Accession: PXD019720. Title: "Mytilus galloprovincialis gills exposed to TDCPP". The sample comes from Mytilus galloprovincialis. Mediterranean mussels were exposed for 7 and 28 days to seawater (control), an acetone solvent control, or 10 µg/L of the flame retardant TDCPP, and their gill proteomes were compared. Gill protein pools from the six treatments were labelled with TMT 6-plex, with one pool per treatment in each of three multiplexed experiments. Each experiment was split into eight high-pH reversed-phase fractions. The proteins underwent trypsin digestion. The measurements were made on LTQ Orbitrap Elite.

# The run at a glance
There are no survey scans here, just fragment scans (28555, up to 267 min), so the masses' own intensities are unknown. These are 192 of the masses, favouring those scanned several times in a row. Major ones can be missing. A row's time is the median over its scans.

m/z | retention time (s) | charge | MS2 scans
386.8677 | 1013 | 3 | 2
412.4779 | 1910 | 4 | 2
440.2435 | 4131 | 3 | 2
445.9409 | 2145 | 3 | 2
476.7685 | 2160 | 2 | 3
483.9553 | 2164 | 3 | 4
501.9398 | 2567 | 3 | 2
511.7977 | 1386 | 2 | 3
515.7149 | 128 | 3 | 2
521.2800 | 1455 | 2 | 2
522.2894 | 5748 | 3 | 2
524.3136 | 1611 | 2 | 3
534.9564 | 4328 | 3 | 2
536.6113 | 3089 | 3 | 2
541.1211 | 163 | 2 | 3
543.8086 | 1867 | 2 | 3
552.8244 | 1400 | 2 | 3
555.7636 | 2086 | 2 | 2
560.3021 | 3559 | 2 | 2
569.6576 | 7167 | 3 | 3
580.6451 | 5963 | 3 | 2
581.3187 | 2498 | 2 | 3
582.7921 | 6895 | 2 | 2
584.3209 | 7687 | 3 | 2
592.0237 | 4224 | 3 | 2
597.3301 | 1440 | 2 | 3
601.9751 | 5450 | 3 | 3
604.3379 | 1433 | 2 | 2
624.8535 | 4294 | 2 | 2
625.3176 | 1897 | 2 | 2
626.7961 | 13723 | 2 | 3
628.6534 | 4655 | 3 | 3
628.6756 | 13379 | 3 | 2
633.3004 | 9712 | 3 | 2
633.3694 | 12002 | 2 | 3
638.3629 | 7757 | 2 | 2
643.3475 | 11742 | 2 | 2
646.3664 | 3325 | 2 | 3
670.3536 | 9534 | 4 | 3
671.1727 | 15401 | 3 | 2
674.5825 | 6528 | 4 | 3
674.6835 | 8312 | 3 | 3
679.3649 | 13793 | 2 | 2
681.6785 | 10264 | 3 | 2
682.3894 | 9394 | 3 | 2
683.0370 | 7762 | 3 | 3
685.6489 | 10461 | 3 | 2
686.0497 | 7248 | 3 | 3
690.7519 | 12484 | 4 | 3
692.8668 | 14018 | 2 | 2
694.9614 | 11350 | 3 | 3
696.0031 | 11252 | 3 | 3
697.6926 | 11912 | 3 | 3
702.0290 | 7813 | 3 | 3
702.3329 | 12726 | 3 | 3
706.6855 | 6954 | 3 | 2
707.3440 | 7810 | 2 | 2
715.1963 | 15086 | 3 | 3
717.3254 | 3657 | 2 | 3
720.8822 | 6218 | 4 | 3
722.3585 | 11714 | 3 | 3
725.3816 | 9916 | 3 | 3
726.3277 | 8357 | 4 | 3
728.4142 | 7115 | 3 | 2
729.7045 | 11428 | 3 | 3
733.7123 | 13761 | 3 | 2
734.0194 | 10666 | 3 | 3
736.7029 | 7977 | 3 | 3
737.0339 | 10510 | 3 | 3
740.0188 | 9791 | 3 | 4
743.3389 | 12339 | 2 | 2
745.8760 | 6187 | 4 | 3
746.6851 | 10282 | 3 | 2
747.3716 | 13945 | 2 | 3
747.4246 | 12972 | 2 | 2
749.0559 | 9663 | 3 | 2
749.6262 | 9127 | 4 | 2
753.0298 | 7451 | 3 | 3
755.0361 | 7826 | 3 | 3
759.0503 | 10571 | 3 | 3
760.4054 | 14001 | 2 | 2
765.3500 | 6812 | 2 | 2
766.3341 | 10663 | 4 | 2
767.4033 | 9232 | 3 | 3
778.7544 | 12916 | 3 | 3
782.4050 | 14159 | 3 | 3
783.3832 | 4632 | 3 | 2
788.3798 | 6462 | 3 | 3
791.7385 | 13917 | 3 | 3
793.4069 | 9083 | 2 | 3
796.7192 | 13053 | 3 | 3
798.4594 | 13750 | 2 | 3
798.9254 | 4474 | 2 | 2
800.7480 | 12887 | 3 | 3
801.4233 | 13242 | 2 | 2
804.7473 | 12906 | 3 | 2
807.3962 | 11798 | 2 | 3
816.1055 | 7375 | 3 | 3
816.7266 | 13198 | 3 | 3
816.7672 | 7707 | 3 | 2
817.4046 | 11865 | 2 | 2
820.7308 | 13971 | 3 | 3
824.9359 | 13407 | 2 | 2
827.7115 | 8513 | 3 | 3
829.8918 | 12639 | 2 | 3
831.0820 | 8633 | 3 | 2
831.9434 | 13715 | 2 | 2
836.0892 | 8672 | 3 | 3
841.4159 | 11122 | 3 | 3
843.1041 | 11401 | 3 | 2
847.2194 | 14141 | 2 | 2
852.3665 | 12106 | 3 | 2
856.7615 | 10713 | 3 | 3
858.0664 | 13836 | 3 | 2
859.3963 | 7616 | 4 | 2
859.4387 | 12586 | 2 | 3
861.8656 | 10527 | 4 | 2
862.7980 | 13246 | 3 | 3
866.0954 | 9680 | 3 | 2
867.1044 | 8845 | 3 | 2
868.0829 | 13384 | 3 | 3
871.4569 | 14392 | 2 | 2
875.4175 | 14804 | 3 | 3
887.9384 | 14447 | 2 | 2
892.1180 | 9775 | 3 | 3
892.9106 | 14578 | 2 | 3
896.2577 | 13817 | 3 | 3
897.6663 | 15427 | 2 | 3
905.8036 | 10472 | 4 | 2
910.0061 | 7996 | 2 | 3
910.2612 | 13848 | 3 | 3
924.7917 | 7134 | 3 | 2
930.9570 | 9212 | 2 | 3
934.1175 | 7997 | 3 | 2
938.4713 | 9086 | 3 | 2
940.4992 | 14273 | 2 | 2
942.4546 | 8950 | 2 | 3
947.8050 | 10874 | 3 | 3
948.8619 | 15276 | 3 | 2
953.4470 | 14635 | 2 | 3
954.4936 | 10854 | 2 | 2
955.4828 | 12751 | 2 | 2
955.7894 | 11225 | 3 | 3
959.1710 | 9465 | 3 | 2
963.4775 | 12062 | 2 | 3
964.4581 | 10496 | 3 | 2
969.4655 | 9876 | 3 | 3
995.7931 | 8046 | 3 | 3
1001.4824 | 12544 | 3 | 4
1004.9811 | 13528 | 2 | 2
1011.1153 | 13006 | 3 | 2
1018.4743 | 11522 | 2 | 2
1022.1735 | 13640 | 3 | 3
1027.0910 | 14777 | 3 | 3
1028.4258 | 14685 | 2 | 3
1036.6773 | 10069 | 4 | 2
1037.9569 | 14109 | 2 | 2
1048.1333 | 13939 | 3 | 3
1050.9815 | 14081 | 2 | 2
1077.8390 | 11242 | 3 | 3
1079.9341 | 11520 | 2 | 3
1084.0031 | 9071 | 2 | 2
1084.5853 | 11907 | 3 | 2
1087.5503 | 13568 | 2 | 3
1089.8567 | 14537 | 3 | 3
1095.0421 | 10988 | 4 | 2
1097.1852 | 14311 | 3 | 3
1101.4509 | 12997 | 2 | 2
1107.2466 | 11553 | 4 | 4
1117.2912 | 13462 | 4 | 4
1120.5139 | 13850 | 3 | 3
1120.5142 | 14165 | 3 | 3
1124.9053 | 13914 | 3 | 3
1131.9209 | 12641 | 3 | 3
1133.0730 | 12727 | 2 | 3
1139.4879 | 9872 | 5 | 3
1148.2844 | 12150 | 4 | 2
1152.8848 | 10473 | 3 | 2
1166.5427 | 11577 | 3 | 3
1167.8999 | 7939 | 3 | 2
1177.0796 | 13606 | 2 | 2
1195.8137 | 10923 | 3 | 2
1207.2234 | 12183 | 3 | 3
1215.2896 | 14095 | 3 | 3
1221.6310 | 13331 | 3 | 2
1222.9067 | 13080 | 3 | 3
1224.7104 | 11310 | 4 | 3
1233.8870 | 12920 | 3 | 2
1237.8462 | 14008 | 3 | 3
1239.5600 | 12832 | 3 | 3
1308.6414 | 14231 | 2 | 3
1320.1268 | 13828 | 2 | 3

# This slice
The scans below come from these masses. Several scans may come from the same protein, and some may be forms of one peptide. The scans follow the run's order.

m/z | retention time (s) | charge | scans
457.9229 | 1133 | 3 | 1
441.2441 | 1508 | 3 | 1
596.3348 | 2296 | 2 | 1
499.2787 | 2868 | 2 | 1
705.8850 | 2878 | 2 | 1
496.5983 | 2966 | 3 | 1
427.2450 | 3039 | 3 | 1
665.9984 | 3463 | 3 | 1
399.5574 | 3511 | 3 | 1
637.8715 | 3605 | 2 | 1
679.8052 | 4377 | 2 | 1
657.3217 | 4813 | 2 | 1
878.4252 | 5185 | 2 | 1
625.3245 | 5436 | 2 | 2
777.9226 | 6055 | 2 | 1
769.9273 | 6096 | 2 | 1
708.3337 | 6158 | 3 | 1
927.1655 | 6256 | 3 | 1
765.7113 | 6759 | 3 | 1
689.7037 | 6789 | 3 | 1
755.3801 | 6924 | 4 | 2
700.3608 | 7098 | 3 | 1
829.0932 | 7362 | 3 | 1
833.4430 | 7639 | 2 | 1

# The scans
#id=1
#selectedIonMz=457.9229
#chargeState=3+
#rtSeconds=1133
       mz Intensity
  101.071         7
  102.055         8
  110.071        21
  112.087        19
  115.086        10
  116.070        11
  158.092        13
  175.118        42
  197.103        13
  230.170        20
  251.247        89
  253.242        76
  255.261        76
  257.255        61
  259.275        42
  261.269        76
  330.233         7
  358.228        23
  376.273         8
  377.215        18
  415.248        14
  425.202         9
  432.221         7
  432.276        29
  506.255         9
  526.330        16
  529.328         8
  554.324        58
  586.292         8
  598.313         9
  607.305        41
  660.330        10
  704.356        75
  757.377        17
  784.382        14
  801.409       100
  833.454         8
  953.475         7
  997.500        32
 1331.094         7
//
First choice: [TMT6plex]-QGRPPTETTR
Confidence: 99%
Runners-up: none in contention
Ions assigned:
Q immonium: 101.071
E immonium: 102.055
R-NH3 immonium: 112.087
y(1)-NH3: 158.092
y(1): 175.118
cleaved tag: 230.170
a(1): 330.233
b(1): 358.228
y(3): 377.215
b(2): 415.248
int(PPTE): 425.202
y(4): 506.255
b(3)-NH3: 554.324
y(5): 607.305
y(6): 704.356
y(7)-NH3: 784.382
y(7): 801.409
y(9)-NH3: 997.500

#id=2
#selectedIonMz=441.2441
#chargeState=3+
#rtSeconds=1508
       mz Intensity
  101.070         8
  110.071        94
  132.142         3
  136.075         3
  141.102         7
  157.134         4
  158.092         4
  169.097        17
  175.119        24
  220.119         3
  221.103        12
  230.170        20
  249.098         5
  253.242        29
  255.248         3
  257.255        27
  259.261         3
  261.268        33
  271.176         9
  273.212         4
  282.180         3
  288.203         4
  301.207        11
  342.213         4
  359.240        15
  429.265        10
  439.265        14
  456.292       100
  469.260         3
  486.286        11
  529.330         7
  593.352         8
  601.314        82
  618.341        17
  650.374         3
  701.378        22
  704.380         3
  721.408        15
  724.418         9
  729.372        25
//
First choice: [TMT6plex]-AQGDQHPAIR
Confidence: 99%
Runners-up: none in contention
Ions assigned:
Q immonium: 101.070
H immonium: 110.071
int(PA-CO): 141.102
y(1)-NH3: 158.092
int(PA): 169.097
y(1): 175.119
cleaved tag: 230.170
y(2)-NH3: 271.176
a(1): 273.212
int(PAI): 282.180
y(2): 288.203
b(1): 301.207
y(3)-NH3: 342.213
y(3): 359.240
b(2): 429.265
y(4)-NH3: 439.265
y(4): 456.292
b(3)-NH3: 469.260
b(3): 486.286
y(5): 593.352
b(4): 601.314
a(5): 701.378
y(6)-NH3: 704.380
y(6): 721.408
b(5): 729.372

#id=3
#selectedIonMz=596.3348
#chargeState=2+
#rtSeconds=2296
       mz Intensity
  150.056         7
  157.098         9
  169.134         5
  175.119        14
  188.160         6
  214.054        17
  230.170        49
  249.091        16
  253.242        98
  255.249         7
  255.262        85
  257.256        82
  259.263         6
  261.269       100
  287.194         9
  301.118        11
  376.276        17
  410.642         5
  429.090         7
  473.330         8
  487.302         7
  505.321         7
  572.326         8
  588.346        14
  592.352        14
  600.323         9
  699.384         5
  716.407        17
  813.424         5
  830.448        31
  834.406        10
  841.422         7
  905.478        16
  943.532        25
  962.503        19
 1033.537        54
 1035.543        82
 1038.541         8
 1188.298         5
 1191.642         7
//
First choice: [TMT6plex]-GPSESEK[TMT6plex]
Confidence: 90%
Runners-up: none in contention
Ions assigned:
cleaved tag: 230.170
b(1): 287.194
y(1): 376.276
y(2): 505.321
a(4): 572.326
y(3): 592.352
b(4): 600.323
y(6): 905.478

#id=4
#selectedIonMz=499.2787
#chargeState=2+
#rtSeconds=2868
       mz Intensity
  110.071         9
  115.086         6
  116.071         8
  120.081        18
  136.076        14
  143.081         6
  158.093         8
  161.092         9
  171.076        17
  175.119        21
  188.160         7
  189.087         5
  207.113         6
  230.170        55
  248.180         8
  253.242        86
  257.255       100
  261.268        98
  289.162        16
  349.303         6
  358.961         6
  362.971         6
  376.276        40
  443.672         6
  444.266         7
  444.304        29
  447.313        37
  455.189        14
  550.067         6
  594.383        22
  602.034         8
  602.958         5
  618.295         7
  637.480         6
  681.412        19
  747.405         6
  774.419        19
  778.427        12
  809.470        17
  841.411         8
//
First choice: not identified

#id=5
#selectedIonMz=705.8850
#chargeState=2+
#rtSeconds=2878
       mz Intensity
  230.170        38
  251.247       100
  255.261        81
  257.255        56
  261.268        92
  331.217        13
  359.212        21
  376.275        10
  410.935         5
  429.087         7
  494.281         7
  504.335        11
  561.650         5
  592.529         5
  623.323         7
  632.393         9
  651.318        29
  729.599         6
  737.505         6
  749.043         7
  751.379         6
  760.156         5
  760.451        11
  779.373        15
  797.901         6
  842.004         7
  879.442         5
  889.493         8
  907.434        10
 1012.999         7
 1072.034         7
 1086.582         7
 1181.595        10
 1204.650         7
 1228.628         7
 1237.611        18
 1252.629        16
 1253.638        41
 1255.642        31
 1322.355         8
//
First choice: [TMT6plex]-EYEQQQK[TMT6plex]
Confidence: 99%
Runners-up: none in contention
Ions assigned:
cleaved tag: 230.170
a(1): 331.217
b(1): 359.212
y(1): 376.275
a(2): 494.281
y(2): 504.335
a(3): 623.323
y(3): 632.393
b(3): 651.318
a(4): 751.379
y(4): 760.451
b(4): 779.373
a(5): 879.442
y(5): 889.493
b(5): 907.434

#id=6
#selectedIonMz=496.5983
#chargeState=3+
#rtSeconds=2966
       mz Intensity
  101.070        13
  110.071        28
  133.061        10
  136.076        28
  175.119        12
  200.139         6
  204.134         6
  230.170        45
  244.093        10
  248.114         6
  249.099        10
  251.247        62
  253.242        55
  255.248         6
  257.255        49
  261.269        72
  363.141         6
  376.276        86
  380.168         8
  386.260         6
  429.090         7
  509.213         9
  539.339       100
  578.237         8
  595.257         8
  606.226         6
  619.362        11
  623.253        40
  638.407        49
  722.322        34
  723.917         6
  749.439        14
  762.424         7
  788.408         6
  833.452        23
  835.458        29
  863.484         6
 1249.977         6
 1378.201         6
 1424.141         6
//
First choice: DQQHNVQVYK[TMT6plex]
Confidence: 99%
Runners-up: none in contention
Ions assigned:
Q immonium: 101.070
H immonium: 110.071
Y immonium: 136.076
cleaved tag: 230.170
b(2): 244.093
y(1): 376.276
int(QHN): 380.168
b(4): 509.213
y(2): 539.339
a(5): 595.257
b(5)-NH3: 606.226
b(5): 623.253
y(3): 638.407
b(6): 722.322
y(4)-NH3: 749.439

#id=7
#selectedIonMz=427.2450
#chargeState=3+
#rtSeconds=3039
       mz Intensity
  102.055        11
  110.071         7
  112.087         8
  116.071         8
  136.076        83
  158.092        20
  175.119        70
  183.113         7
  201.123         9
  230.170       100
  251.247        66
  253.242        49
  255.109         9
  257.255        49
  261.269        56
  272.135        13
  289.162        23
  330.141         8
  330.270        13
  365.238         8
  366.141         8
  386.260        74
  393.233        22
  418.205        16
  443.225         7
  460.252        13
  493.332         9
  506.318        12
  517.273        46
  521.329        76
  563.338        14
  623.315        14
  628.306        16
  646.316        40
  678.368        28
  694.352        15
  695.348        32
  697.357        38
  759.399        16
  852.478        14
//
First choice: YK[TMT6plex]IEVENR
Confidence: 99%
Runners-up: none in contention
Ions assigned:
E immonium: 102.055
R-NH3 immonium: 112.087
Y immonium: 136.076
y(1)-NH3: 158.092
y(1): 175.119
cleaved tag: 230.170
y(2)-NH3: 272.135
y(2): 289.162
y(3): 418.205
a(2): 493.332
y(4): 517.273
b(2): 521.329
y(5)-H2O: 628.306
y(5): 646.316
y(6): 759.399

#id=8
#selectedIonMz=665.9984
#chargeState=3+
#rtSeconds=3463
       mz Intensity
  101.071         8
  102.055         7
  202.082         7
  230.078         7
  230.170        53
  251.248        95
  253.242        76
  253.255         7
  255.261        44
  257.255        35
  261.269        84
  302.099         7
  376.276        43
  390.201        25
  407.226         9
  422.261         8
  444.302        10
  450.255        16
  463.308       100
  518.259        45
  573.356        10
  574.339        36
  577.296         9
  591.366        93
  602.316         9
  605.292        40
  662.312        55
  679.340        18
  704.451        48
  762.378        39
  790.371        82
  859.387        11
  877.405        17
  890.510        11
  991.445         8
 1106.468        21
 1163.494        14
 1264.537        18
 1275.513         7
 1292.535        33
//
First choice: [TMT6plex]-C[Carbamidomethyl]QSGQSNN[Deamidated]GELQSK[TMT6plex]
Confidence: 95%
Runners-up: none in contention
Ions assigned:
Q immonium: 101.071
E immonium: 102.055
int(SN): 202.082
int(NN[Deamidated]): 230.078
cleaved tag: 230.170
int(N[Deamidated]GE): 302.099
y(1): 376.276
b(1): 390.201
y(2): 463.308
b(2): 518.259
y(3)-H2O: 573.356
y(3)-NH3: 574.339
a(3): 577.296
y(3): 591.366
b(3): 605.292
b(4): 662.312
y(4): 704.451
a(5): 762.378
b(5): 790.371
b(6)-H2O: 859.387
b(6): 877.405
y(6): 890.510
b(7): 991.445
b(8): 1106.468
b(9): 1163.494
a(10): 1264.537
b(10)-NH3: 1275.513
b(10): 1292.535

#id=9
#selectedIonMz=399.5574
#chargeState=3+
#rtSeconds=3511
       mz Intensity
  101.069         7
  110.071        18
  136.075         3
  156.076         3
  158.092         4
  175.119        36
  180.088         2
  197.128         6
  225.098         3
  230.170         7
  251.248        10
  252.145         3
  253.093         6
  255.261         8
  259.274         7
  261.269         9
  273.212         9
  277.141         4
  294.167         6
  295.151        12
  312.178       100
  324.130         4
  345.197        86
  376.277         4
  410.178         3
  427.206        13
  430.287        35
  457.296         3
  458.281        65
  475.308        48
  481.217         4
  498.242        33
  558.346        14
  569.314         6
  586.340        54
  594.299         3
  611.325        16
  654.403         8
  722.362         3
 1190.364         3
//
First choice: [TMT6plex]-DLQIADHR
Confidence: 99%
Runners-up: none in contention
Ions assigned:
Q immonium: 101.069
H immonium: 110.071
y(1)-NH3: 158.092
y(1): 175.119
int(DH-CO): 225.098
cleaved tag: 230.170
int(DH): 253.093
y(2)-H2O: 294.167
y(2)-NH3: 295.151
y(2): 312.178
int(ADH): 324.130
b(1): 345.197
y(3)-NH3: 410.178
y(3): 427.206
a(2): 430.287
b(2): 458.281
y(4)-NH3: 481.217
y(4): 498.242
a(3): 558.346
b(3)-NH3: 569.314
b(3): 586.340
y(5)-NH3: 594.299
y(5): 611.325
y(6)-NH3: 722.362

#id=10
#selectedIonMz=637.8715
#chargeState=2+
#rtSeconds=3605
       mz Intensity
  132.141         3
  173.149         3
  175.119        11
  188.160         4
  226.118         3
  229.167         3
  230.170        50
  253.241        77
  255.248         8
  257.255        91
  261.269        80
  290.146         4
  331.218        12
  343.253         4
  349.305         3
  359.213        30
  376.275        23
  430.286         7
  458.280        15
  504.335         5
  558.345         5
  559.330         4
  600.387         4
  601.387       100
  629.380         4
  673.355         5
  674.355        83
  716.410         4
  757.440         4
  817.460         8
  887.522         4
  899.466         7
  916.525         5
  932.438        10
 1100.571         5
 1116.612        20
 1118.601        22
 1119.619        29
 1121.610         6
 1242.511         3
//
First choice: [TMT6plex]-EVTDPQK[TMT6plex]
Confidence: 99%
Runners-up: none in contention
Ions assigned:
cleaved tag: 230.170
a(1): 331.218
b(1): 359.213
y(1): 376.275
a(2): 430.286
b(2): 458.280
y(2): 504.335
b(3): 559.330
y(3): 601.387
b(4): 674.355
y(4): 716.410
y(5): 817.460
b(6): 899.466
y(6): 916.525

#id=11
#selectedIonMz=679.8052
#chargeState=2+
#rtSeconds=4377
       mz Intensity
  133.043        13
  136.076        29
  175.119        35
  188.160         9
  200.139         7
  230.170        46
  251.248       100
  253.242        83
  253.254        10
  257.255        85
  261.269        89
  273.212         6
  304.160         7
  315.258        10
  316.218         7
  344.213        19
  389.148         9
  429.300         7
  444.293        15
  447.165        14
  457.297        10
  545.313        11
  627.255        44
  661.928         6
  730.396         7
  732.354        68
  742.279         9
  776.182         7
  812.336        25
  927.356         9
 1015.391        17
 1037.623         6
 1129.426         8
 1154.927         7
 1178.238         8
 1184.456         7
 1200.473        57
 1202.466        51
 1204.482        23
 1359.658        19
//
First choice: [TMT6plex]-NLC[Carbamidomethyl]DYC[Carbamidomethyl]ER
Confidence: 99%
Runners-up: none in contention
Ions assigned:
C(cam) immonium: 133.043
Y immonium: 136.076
y(1): 175.119
cleaved tag: 230.170
y(2): 304.160
a(1): 316.218
b(1): 344.213
int(LC[Carbamidomethyl]D): 389.148
a(2): 429.300
y(3)-NH3: 447.165
b(2): 457.297
y(4): 627.255
b(4): 732.354
y(5): 742.279
y(7): 1015.391

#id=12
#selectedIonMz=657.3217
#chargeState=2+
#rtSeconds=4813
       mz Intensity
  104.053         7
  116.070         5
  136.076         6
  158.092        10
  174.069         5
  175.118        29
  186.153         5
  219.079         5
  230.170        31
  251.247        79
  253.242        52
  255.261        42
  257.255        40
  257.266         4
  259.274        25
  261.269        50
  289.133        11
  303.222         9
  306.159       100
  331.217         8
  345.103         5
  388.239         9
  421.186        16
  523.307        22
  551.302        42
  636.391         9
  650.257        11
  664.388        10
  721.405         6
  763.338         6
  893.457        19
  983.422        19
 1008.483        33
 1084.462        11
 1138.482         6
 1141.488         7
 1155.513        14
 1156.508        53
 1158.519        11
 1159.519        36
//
First choice: [TMT6plex]-TGYIGGDDMR
Confidence: 99%
Runners-up: none in contention
Ions assigned:
M immonium: 104.053
Y immonium: 136.076
y(1)-NH3: 158.092
y(1): 175.118
cleaved tag: 230.170
y(2)-NH3: 289.133
a(1): 303.222
y(2): 306.159
b(1): 331.217
int(GGDD): 345.103
b(2): 388.239
y(3): 421.186
a(3): 523.307
b(3): 551.302
a(4): 636.391
y(6): 650.257
b(4): 664.388
b(5): 721.405
y(7): 763.338
b(7): 893.457
y(9): 983.422
b(8): 1008.483

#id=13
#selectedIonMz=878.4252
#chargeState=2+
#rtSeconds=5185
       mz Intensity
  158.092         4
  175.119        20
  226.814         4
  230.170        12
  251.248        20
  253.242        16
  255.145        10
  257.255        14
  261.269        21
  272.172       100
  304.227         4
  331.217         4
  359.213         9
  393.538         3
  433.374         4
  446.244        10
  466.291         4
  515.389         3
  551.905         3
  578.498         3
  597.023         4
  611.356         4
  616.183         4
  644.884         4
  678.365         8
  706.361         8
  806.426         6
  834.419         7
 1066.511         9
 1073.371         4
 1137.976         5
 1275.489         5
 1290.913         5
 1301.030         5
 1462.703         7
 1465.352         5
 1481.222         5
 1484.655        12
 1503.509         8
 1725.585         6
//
First choice: [TMT6plex]-ESPYQTMTTTDPR
Confidence: 98%
Runners-up: none in contention
Ions assigned:
y(1)-NH3: 158.092
y(1): 175.119
cleaved tag: 230.170
y(2)-NH3: 255.145
y(2): 272.172
a(1): 331.217
b(1): 359.213
b(2): 446.244
a(4): 678.365
b(4): 706.361
a(5): 806.426
b(5): 834.419
b(7): 1066.511

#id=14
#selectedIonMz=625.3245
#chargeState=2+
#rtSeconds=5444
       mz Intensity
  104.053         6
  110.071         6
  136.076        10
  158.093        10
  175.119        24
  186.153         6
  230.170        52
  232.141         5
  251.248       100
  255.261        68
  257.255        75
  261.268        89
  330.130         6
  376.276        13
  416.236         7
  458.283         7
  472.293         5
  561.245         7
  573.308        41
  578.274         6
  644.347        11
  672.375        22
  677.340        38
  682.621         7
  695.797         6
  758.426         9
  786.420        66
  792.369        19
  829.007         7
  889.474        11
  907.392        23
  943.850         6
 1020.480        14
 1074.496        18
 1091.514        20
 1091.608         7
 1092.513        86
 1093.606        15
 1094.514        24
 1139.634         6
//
First choice: [TMT6plex]-IDDVNMTGR
Confidence: 99%
Runners-up: none in contention
Ions assigned:
M immonium: 104.053
y(1)-NH3: 158.093
y(1): 175.119
cleaved tag: 230.170
y(2): 232.141
int(DDV): 330.130
b(2): 458.283
y(5)-NH3: 561.245
b(3): 573.308
y(5): 578.274
b(4): 672.375
y(6): 677.340
a(5): 758.426
b(5): 786.420
y(7): 792.369
y(8): 907.392

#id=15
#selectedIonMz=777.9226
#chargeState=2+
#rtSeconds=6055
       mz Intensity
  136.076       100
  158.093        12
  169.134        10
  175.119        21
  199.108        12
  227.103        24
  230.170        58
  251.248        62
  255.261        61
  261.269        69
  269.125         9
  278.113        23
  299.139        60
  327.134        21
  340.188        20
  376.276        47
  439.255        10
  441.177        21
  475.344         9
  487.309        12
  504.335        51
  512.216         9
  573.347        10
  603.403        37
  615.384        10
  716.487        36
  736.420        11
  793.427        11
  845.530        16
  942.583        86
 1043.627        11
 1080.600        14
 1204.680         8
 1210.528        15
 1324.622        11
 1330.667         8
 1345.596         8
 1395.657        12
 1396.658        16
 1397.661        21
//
First choice: YYNATPELVQK[TMT6plex]
Confidence: 99%
Runners-up: none in contention
Ions assigned:
Y immonium: 136.076
int(TP): 199.108
int(PE): 227.103
cleaved tag: 230.170
int(YN): 278.113
a(2): 299.139
b(2): 327.134
int(PEL): 340.188
y(1): 376.276
int(PELV): 439.255
b(3): 441.177
y(2)-NH3: 487.309
y(2): 504.335
b(4): 512.216
y(3): 603.403
y(4): 716.487
y(5): 845.530
y(6): 942.583
y(7): 1043.627

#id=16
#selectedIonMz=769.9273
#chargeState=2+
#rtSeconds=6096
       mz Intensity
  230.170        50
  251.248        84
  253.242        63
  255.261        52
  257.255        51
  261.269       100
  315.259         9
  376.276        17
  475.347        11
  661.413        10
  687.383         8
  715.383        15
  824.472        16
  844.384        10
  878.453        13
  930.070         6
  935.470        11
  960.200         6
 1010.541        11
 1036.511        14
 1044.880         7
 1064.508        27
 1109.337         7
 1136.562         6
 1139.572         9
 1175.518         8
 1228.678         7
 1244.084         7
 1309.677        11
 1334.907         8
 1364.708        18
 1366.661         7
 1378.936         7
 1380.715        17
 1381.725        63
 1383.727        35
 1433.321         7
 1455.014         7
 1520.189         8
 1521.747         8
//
First choice: [TMT6plex]-LGEGEYGEVK[TMT6plex]
Confidence: 99%
Runners-up: none in contention
Ions assigned:
cleaved tag: 230.170
a(1): 315.259
y(1): 376.276
y(2): 475.347
y(4): 661.413
b(5): 715.383
y(5): 824.472
b(6): 878.453
b(7): 935.470
y(7): 1010.541
a(8): 1036.511
b(8): 1064.508
y(8): 1139.572

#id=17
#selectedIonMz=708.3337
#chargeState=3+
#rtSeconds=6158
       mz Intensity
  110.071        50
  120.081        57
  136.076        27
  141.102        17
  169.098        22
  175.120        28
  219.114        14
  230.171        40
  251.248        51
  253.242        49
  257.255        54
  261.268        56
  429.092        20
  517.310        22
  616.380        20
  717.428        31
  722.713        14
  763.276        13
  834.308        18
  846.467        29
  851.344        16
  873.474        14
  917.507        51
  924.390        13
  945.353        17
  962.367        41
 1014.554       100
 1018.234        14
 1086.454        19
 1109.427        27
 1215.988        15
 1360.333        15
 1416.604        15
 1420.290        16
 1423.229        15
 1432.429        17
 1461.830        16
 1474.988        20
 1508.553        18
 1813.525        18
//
First choice: YMEDHSAQFPAETVQTLR
Confidence: 99%
Runners-up: none in contention
Ions assigned:
H immonium: 110.071
F immonium: 120.081
Y immonium: 136.076
int(PA-CO): 141.102
int(PA): 169.098
y(1): 175.120
y(4): 517.310
y(5): 616.380
y(6): 717.428
b(6): 763.276
b(7): 834.308
y(7): 846.467
y(8): 917.507
b(8)-NH3: 945.353
b(8): 962.367
y(9): 1014.554
b(9): 1109.427

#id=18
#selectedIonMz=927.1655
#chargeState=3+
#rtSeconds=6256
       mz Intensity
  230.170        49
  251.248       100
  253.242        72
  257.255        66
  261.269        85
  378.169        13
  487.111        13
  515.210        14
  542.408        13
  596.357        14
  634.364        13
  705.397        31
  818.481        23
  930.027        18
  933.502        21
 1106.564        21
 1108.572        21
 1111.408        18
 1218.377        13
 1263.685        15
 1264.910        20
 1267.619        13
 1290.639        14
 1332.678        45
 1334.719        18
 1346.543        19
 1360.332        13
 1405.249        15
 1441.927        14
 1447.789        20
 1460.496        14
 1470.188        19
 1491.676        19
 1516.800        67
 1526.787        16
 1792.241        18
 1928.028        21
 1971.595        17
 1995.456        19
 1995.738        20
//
First choice: [TMT6plex]-TTTEEK[TMT6plex]N[Deamidated]ALPSSQDIAEEK[TMT6plex]
Confidence: 85%
Runners-up: none in contention
Ions assigned:
cleaved tag: 230.170
int(PSSQD): 515.210
y(3): 634.364
y(4): 705.397
y(5): 818.481
y(6): 933.502
b(7): 1263.685
y(10): 1332.678
b(8): 1334.719
b(9): 1447.789
y(12): 1516.800

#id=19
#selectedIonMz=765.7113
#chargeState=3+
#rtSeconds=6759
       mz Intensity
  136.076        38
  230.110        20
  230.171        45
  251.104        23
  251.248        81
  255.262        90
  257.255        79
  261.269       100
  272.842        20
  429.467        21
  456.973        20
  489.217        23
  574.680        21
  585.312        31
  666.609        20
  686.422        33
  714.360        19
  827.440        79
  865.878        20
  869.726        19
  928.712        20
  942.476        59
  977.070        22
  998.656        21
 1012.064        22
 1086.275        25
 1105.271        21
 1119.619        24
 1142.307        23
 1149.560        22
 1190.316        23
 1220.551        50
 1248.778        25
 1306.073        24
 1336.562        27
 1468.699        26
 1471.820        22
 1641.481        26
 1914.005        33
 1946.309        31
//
First choice: [TMT6plex]-IGFRQEDYDDLEGQQPR
Confidence: 90%
Runners-up: none in contention
Ions assigned:
Y immonium: 136.076
cleaved tag: 230.171
y(5): 585.312
b(4)-NH3: 686.422
y(6): 714.360
y(7): 827.440
y(14)-H2O++: 865.878
y(8): 942.476
y(10): 1220.551
b(10): 1468.699

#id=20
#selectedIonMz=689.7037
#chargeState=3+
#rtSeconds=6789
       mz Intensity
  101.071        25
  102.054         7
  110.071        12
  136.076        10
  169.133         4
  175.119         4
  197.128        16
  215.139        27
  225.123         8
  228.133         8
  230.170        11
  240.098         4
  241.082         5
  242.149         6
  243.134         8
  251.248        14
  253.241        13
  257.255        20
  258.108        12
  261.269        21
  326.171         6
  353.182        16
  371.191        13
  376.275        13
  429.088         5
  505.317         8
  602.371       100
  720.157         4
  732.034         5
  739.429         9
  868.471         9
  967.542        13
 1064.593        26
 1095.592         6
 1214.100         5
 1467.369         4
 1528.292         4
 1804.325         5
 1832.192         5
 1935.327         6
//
First choice: ELQELVQYPVEHPEK[TMT6plex]
Confidence: 99%
Runners-up: none in contention
Ions assigned:
Q immonium: 101.071
a(1): 102.054
H immonium: 110.071
Y immonium: 136.076
int(PV-CO): 169.133
int(PV): 197.128
a(2): 215.139
b(2)-H2O: 225.123
int(VQ): 228.133
cleaved tag: 230.170
int(QE-H2O): 240.098
int(LQ): 242.149
b(2): 243.134
int(QE): 258.108
int(PVE): 326.171
b(3)-H2O: 353.182
b(3): 371.191
y(1): 376.275
y(2): 505.317
y(3): 602.371
y(4): 739.429
y(5): 868.471
y(6): 967.542
y(7): 1064.593

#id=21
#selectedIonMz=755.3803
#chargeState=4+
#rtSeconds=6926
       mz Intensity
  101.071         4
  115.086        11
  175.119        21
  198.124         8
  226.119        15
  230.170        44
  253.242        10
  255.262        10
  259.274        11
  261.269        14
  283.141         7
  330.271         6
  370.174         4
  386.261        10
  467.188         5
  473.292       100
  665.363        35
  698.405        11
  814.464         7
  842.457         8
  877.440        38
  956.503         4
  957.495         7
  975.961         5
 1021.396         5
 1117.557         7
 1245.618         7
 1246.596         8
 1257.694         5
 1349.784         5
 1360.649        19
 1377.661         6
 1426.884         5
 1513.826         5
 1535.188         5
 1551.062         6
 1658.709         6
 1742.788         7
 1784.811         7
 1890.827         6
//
First choice: DK[TMT6plex]PQGSNIDESQLDGATRPDFTLER
Confidence: 90%
Runners-up: none in contention
Ions assigned:
Q immonium: 101.071
y(1): 175.119
int(PQ-CO): 198.124
int(PQ): 226.119
cleaved tag: 230.170
int(PQG): 283.141
int(PQGS): 370.174
b(2): 473.292
y(5): 665.363
b(4): 698.405
a(6): 814.464
b(6): 842.457
y(7): 877.440
b(7): 956.503
y(9)-NH3: 1117.557
y(11)-NH3: 1245.618
y(12)-NH3: 1360.649

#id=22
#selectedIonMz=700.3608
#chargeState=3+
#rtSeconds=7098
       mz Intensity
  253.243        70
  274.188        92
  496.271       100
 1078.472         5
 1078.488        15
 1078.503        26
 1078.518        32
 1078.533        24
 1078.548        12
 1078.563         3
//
First choice: [TMT6plex]-EHPELSVGMTTEGIDVR
Confidence: 90%
Runners-up: none in contention
Ions assigned:
y(2): 274.188
b(2): 496.271
y(10): 1078.518
b(8): 1078.563

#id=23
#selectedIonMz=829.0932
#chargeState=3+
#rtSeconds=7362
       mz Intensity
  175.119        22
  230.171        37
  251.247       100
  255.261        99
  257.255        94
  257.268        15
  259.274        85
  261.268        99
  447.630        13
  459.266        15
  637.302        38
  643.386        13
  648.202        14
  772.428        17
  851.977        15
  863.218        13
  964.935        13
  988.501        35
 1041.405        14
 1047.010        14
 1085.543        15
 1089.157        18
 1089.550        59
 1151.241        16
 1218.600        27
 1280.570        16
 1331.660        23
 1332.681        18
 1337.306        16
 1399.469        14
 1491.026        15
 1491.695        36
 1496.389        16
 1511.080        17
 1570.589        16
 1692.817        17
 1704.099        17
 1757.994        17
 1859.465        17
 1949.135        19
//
First choice: [TMT6plex]-EYDK[TMT6plex]C[Carbamidomethyl]IETSEEAINIGR
Confidence: 99%
Runners-up: none in contention
Ions assigned:
y(1): 175.119
cleaved tag: 230.171
y(4): 459.266
b(3): 637.302
y(6): 643.386
y(7): 772.428
y(9): 988.501
y(10): 1089.550
y(11): 1218.600
y(13): 1491.695

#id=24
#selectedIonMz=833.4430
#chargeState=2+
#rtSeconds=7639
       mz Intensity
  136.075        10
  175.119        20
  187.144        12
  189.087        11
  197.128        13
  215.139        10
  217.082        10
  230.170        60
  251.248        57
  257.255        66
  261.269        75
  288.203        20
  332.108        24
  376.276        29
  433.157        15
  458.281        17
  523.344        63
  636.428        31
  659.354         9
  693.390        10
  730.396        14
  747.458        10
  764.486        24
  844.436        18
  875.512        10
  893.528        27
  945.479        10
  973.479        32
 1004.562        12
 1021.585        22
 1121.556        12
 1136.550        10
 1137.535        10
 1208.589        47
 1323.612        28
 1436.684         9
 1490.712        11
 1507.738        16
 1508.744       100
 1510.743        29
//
First choice: [TMT6plex]-IDSGGANEYIELR
Confidence: 90%
Runners-up: none in contention
Ions assigned:
Y immonium: 136.075
y(1): 175.119
cleaved tag: 230.170
y(2): 288.203
b(2): 458.281
b(5): 659.354
y(5): 693.390
b(6): 730.396
b(7): 844.436
a(8): 945.479
b(8): 973.479
y(10): 1121.556
b(9): 1136.550
y(11): 1208.589
y(12): 1323.612

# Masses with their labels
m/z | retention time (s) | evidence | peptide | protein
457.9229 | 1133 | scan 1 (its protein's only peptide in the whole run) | [TMT6plex]-QGRPPTETTR | Uncharacterized protein (A0A8B6E081) (rests on one peptide)
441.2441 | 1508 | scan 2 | [TMT6plex]-AQGDQHPAIR | Neurexin (A0A8B6DK71)
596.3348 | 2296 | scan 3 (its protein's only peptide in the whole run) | [TMT6plex]-GPSESEK[TMT6plex] | SH3 domain-containing protein (A0A8B6F175) (rests on one peptide)
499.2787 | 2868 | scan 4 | no label | -
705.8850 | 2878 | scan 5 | [TMT6plex]-EYEQQQK[TMT6plex] | Cilia- and flagella-associated protein 44 (A0A8B6HGZ8)
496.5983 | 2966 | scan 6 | DQQHNVQVYK[TMT6plex] | Adducin (A0A8B6HF54)
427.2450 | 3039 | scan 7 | YK[TMT6plex]IEVENR | Adducin (A0A8B6HF54)
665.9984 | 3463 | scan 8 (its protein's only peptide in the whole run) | [TMT6plex]-C[Carbamidomethyl]QSGQSNN[Deamidated]GELQSK[TMT6plex] | MgC1q11 (rests on one peptide)
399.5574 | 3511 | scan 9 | [TMT6plex]-DLQIADHR | Uncharacterized protein (A0A8B6CQ38)
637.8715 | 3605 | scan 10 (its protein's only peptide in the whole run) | [TMT6plex]-EVTDPQK[TMT6plex] | Complex 1 LYR protein domain-containing protein (A0A8B6D3H9) (rests on one peptide)
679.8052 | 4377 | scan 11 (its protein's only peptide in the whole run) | [TMT6plex]-NLC[Carbamidomethyl]DYC[Carbamidomethyl]ER | Uncharacterized protein (A0A8B6DLB8) (rests on one peptide)
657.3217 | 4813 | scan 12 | [TMT6plex]-TGYIGGDDMR | EF-hand domain-containing protein 1 (A0A8B6DR40)
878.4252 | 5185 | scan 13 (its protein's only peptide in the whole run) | [TMT6plex]-ESPYQTMTTTDPR | Uncharacterized protein (A0A8B6HFP0) (rests on one peptide)
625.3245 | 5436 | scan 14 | [TMT6plex]-IDDVNMTGR | Uncharacterized protein (A0A8B6ENC1)
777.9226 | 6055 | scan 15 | YYNATPELVQK[TMT6plex] | Multifunctional fusion protein (A0A8B6HF71)
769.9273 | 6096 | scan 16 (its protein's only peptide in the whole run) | [TMT6plex]-LGEGEYGEVK[TMT6plex] | Tyrosine-protein kinase (A0A8B6DJV8) (rests on one peptide)
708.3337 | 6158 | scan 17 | YMEDHSAQFPAETVQTLR | EF-hand domain-containing protein 1 (A0A8B6DR40)
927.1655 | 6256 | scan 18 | [TMT6plex]-TTTEEK[TMT6plex]N[Deamidated]ALPSSQDIAEEK[TMT6plex] | Thymosin beta (A0A8B6DFA7)
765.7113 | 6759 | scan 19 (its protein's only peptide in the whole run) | [TMT6plex]-IGFRQEDYDDLEGQQPR | Presenilin (A0A8B6H4J3) (rests on one peptide)
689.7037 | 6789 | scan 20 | ELQELVQYPVEHPEK[TMT6plex] | Transitional endoplasmic reticulum ATPase (A0A8B6DJV9)
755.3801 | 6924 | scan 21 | DK[TMT6plex]PQGSNIDESQLDGATRPDFTLER | Uncharacterized protein (A0A8B6ENC1)
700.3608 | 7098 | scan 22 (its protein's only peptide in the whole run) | [TMT6plex]-EHPELSVGMTTEGIDVR | Tetratricopeptide repeat protein 30 (A0A8B6CPP5) (rests on one peptide)
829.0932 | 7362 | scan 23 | [TMT6plex]-EYDK[TMT6plex]C[Carbamidomethyl]IETSEEAINIGR | Stress-induced-phosphoprotein 1 (A0A8B6HJH3)
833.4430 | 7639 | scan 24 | [TMT6plex]-IDSGGANEYIELR | Neurexin (A0A8B6DK71)

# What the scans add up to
- Scans 2 and 24: 2 peptides of Neurexin (MGAL_10B038868, A0A8B6DK71). These scans cover residues 1090-1099 and 2313-2325 of its 3006 residues.
- Scans 6 and 7: 2 peptides of Adducin (MGAL_10B092214, A0A8B6HF54). These scans cover residues 768-777 and 796-803 of its 956 residues.
- Scans 12 and 17: 2 peptides of EF-hand domain-containing protein 1 (MGAL_10B034900, A0A8B6DR40). These scans cover residues 1667-1684 and 1743-1752 of its 1794 residues.
- Scans 14 and 21: 2 peptides of Uncharacterized protein (MGAL_10B009204, A0A8B6ENC1). These scans cover residues 218-226 and 473-497 of its 691 residues.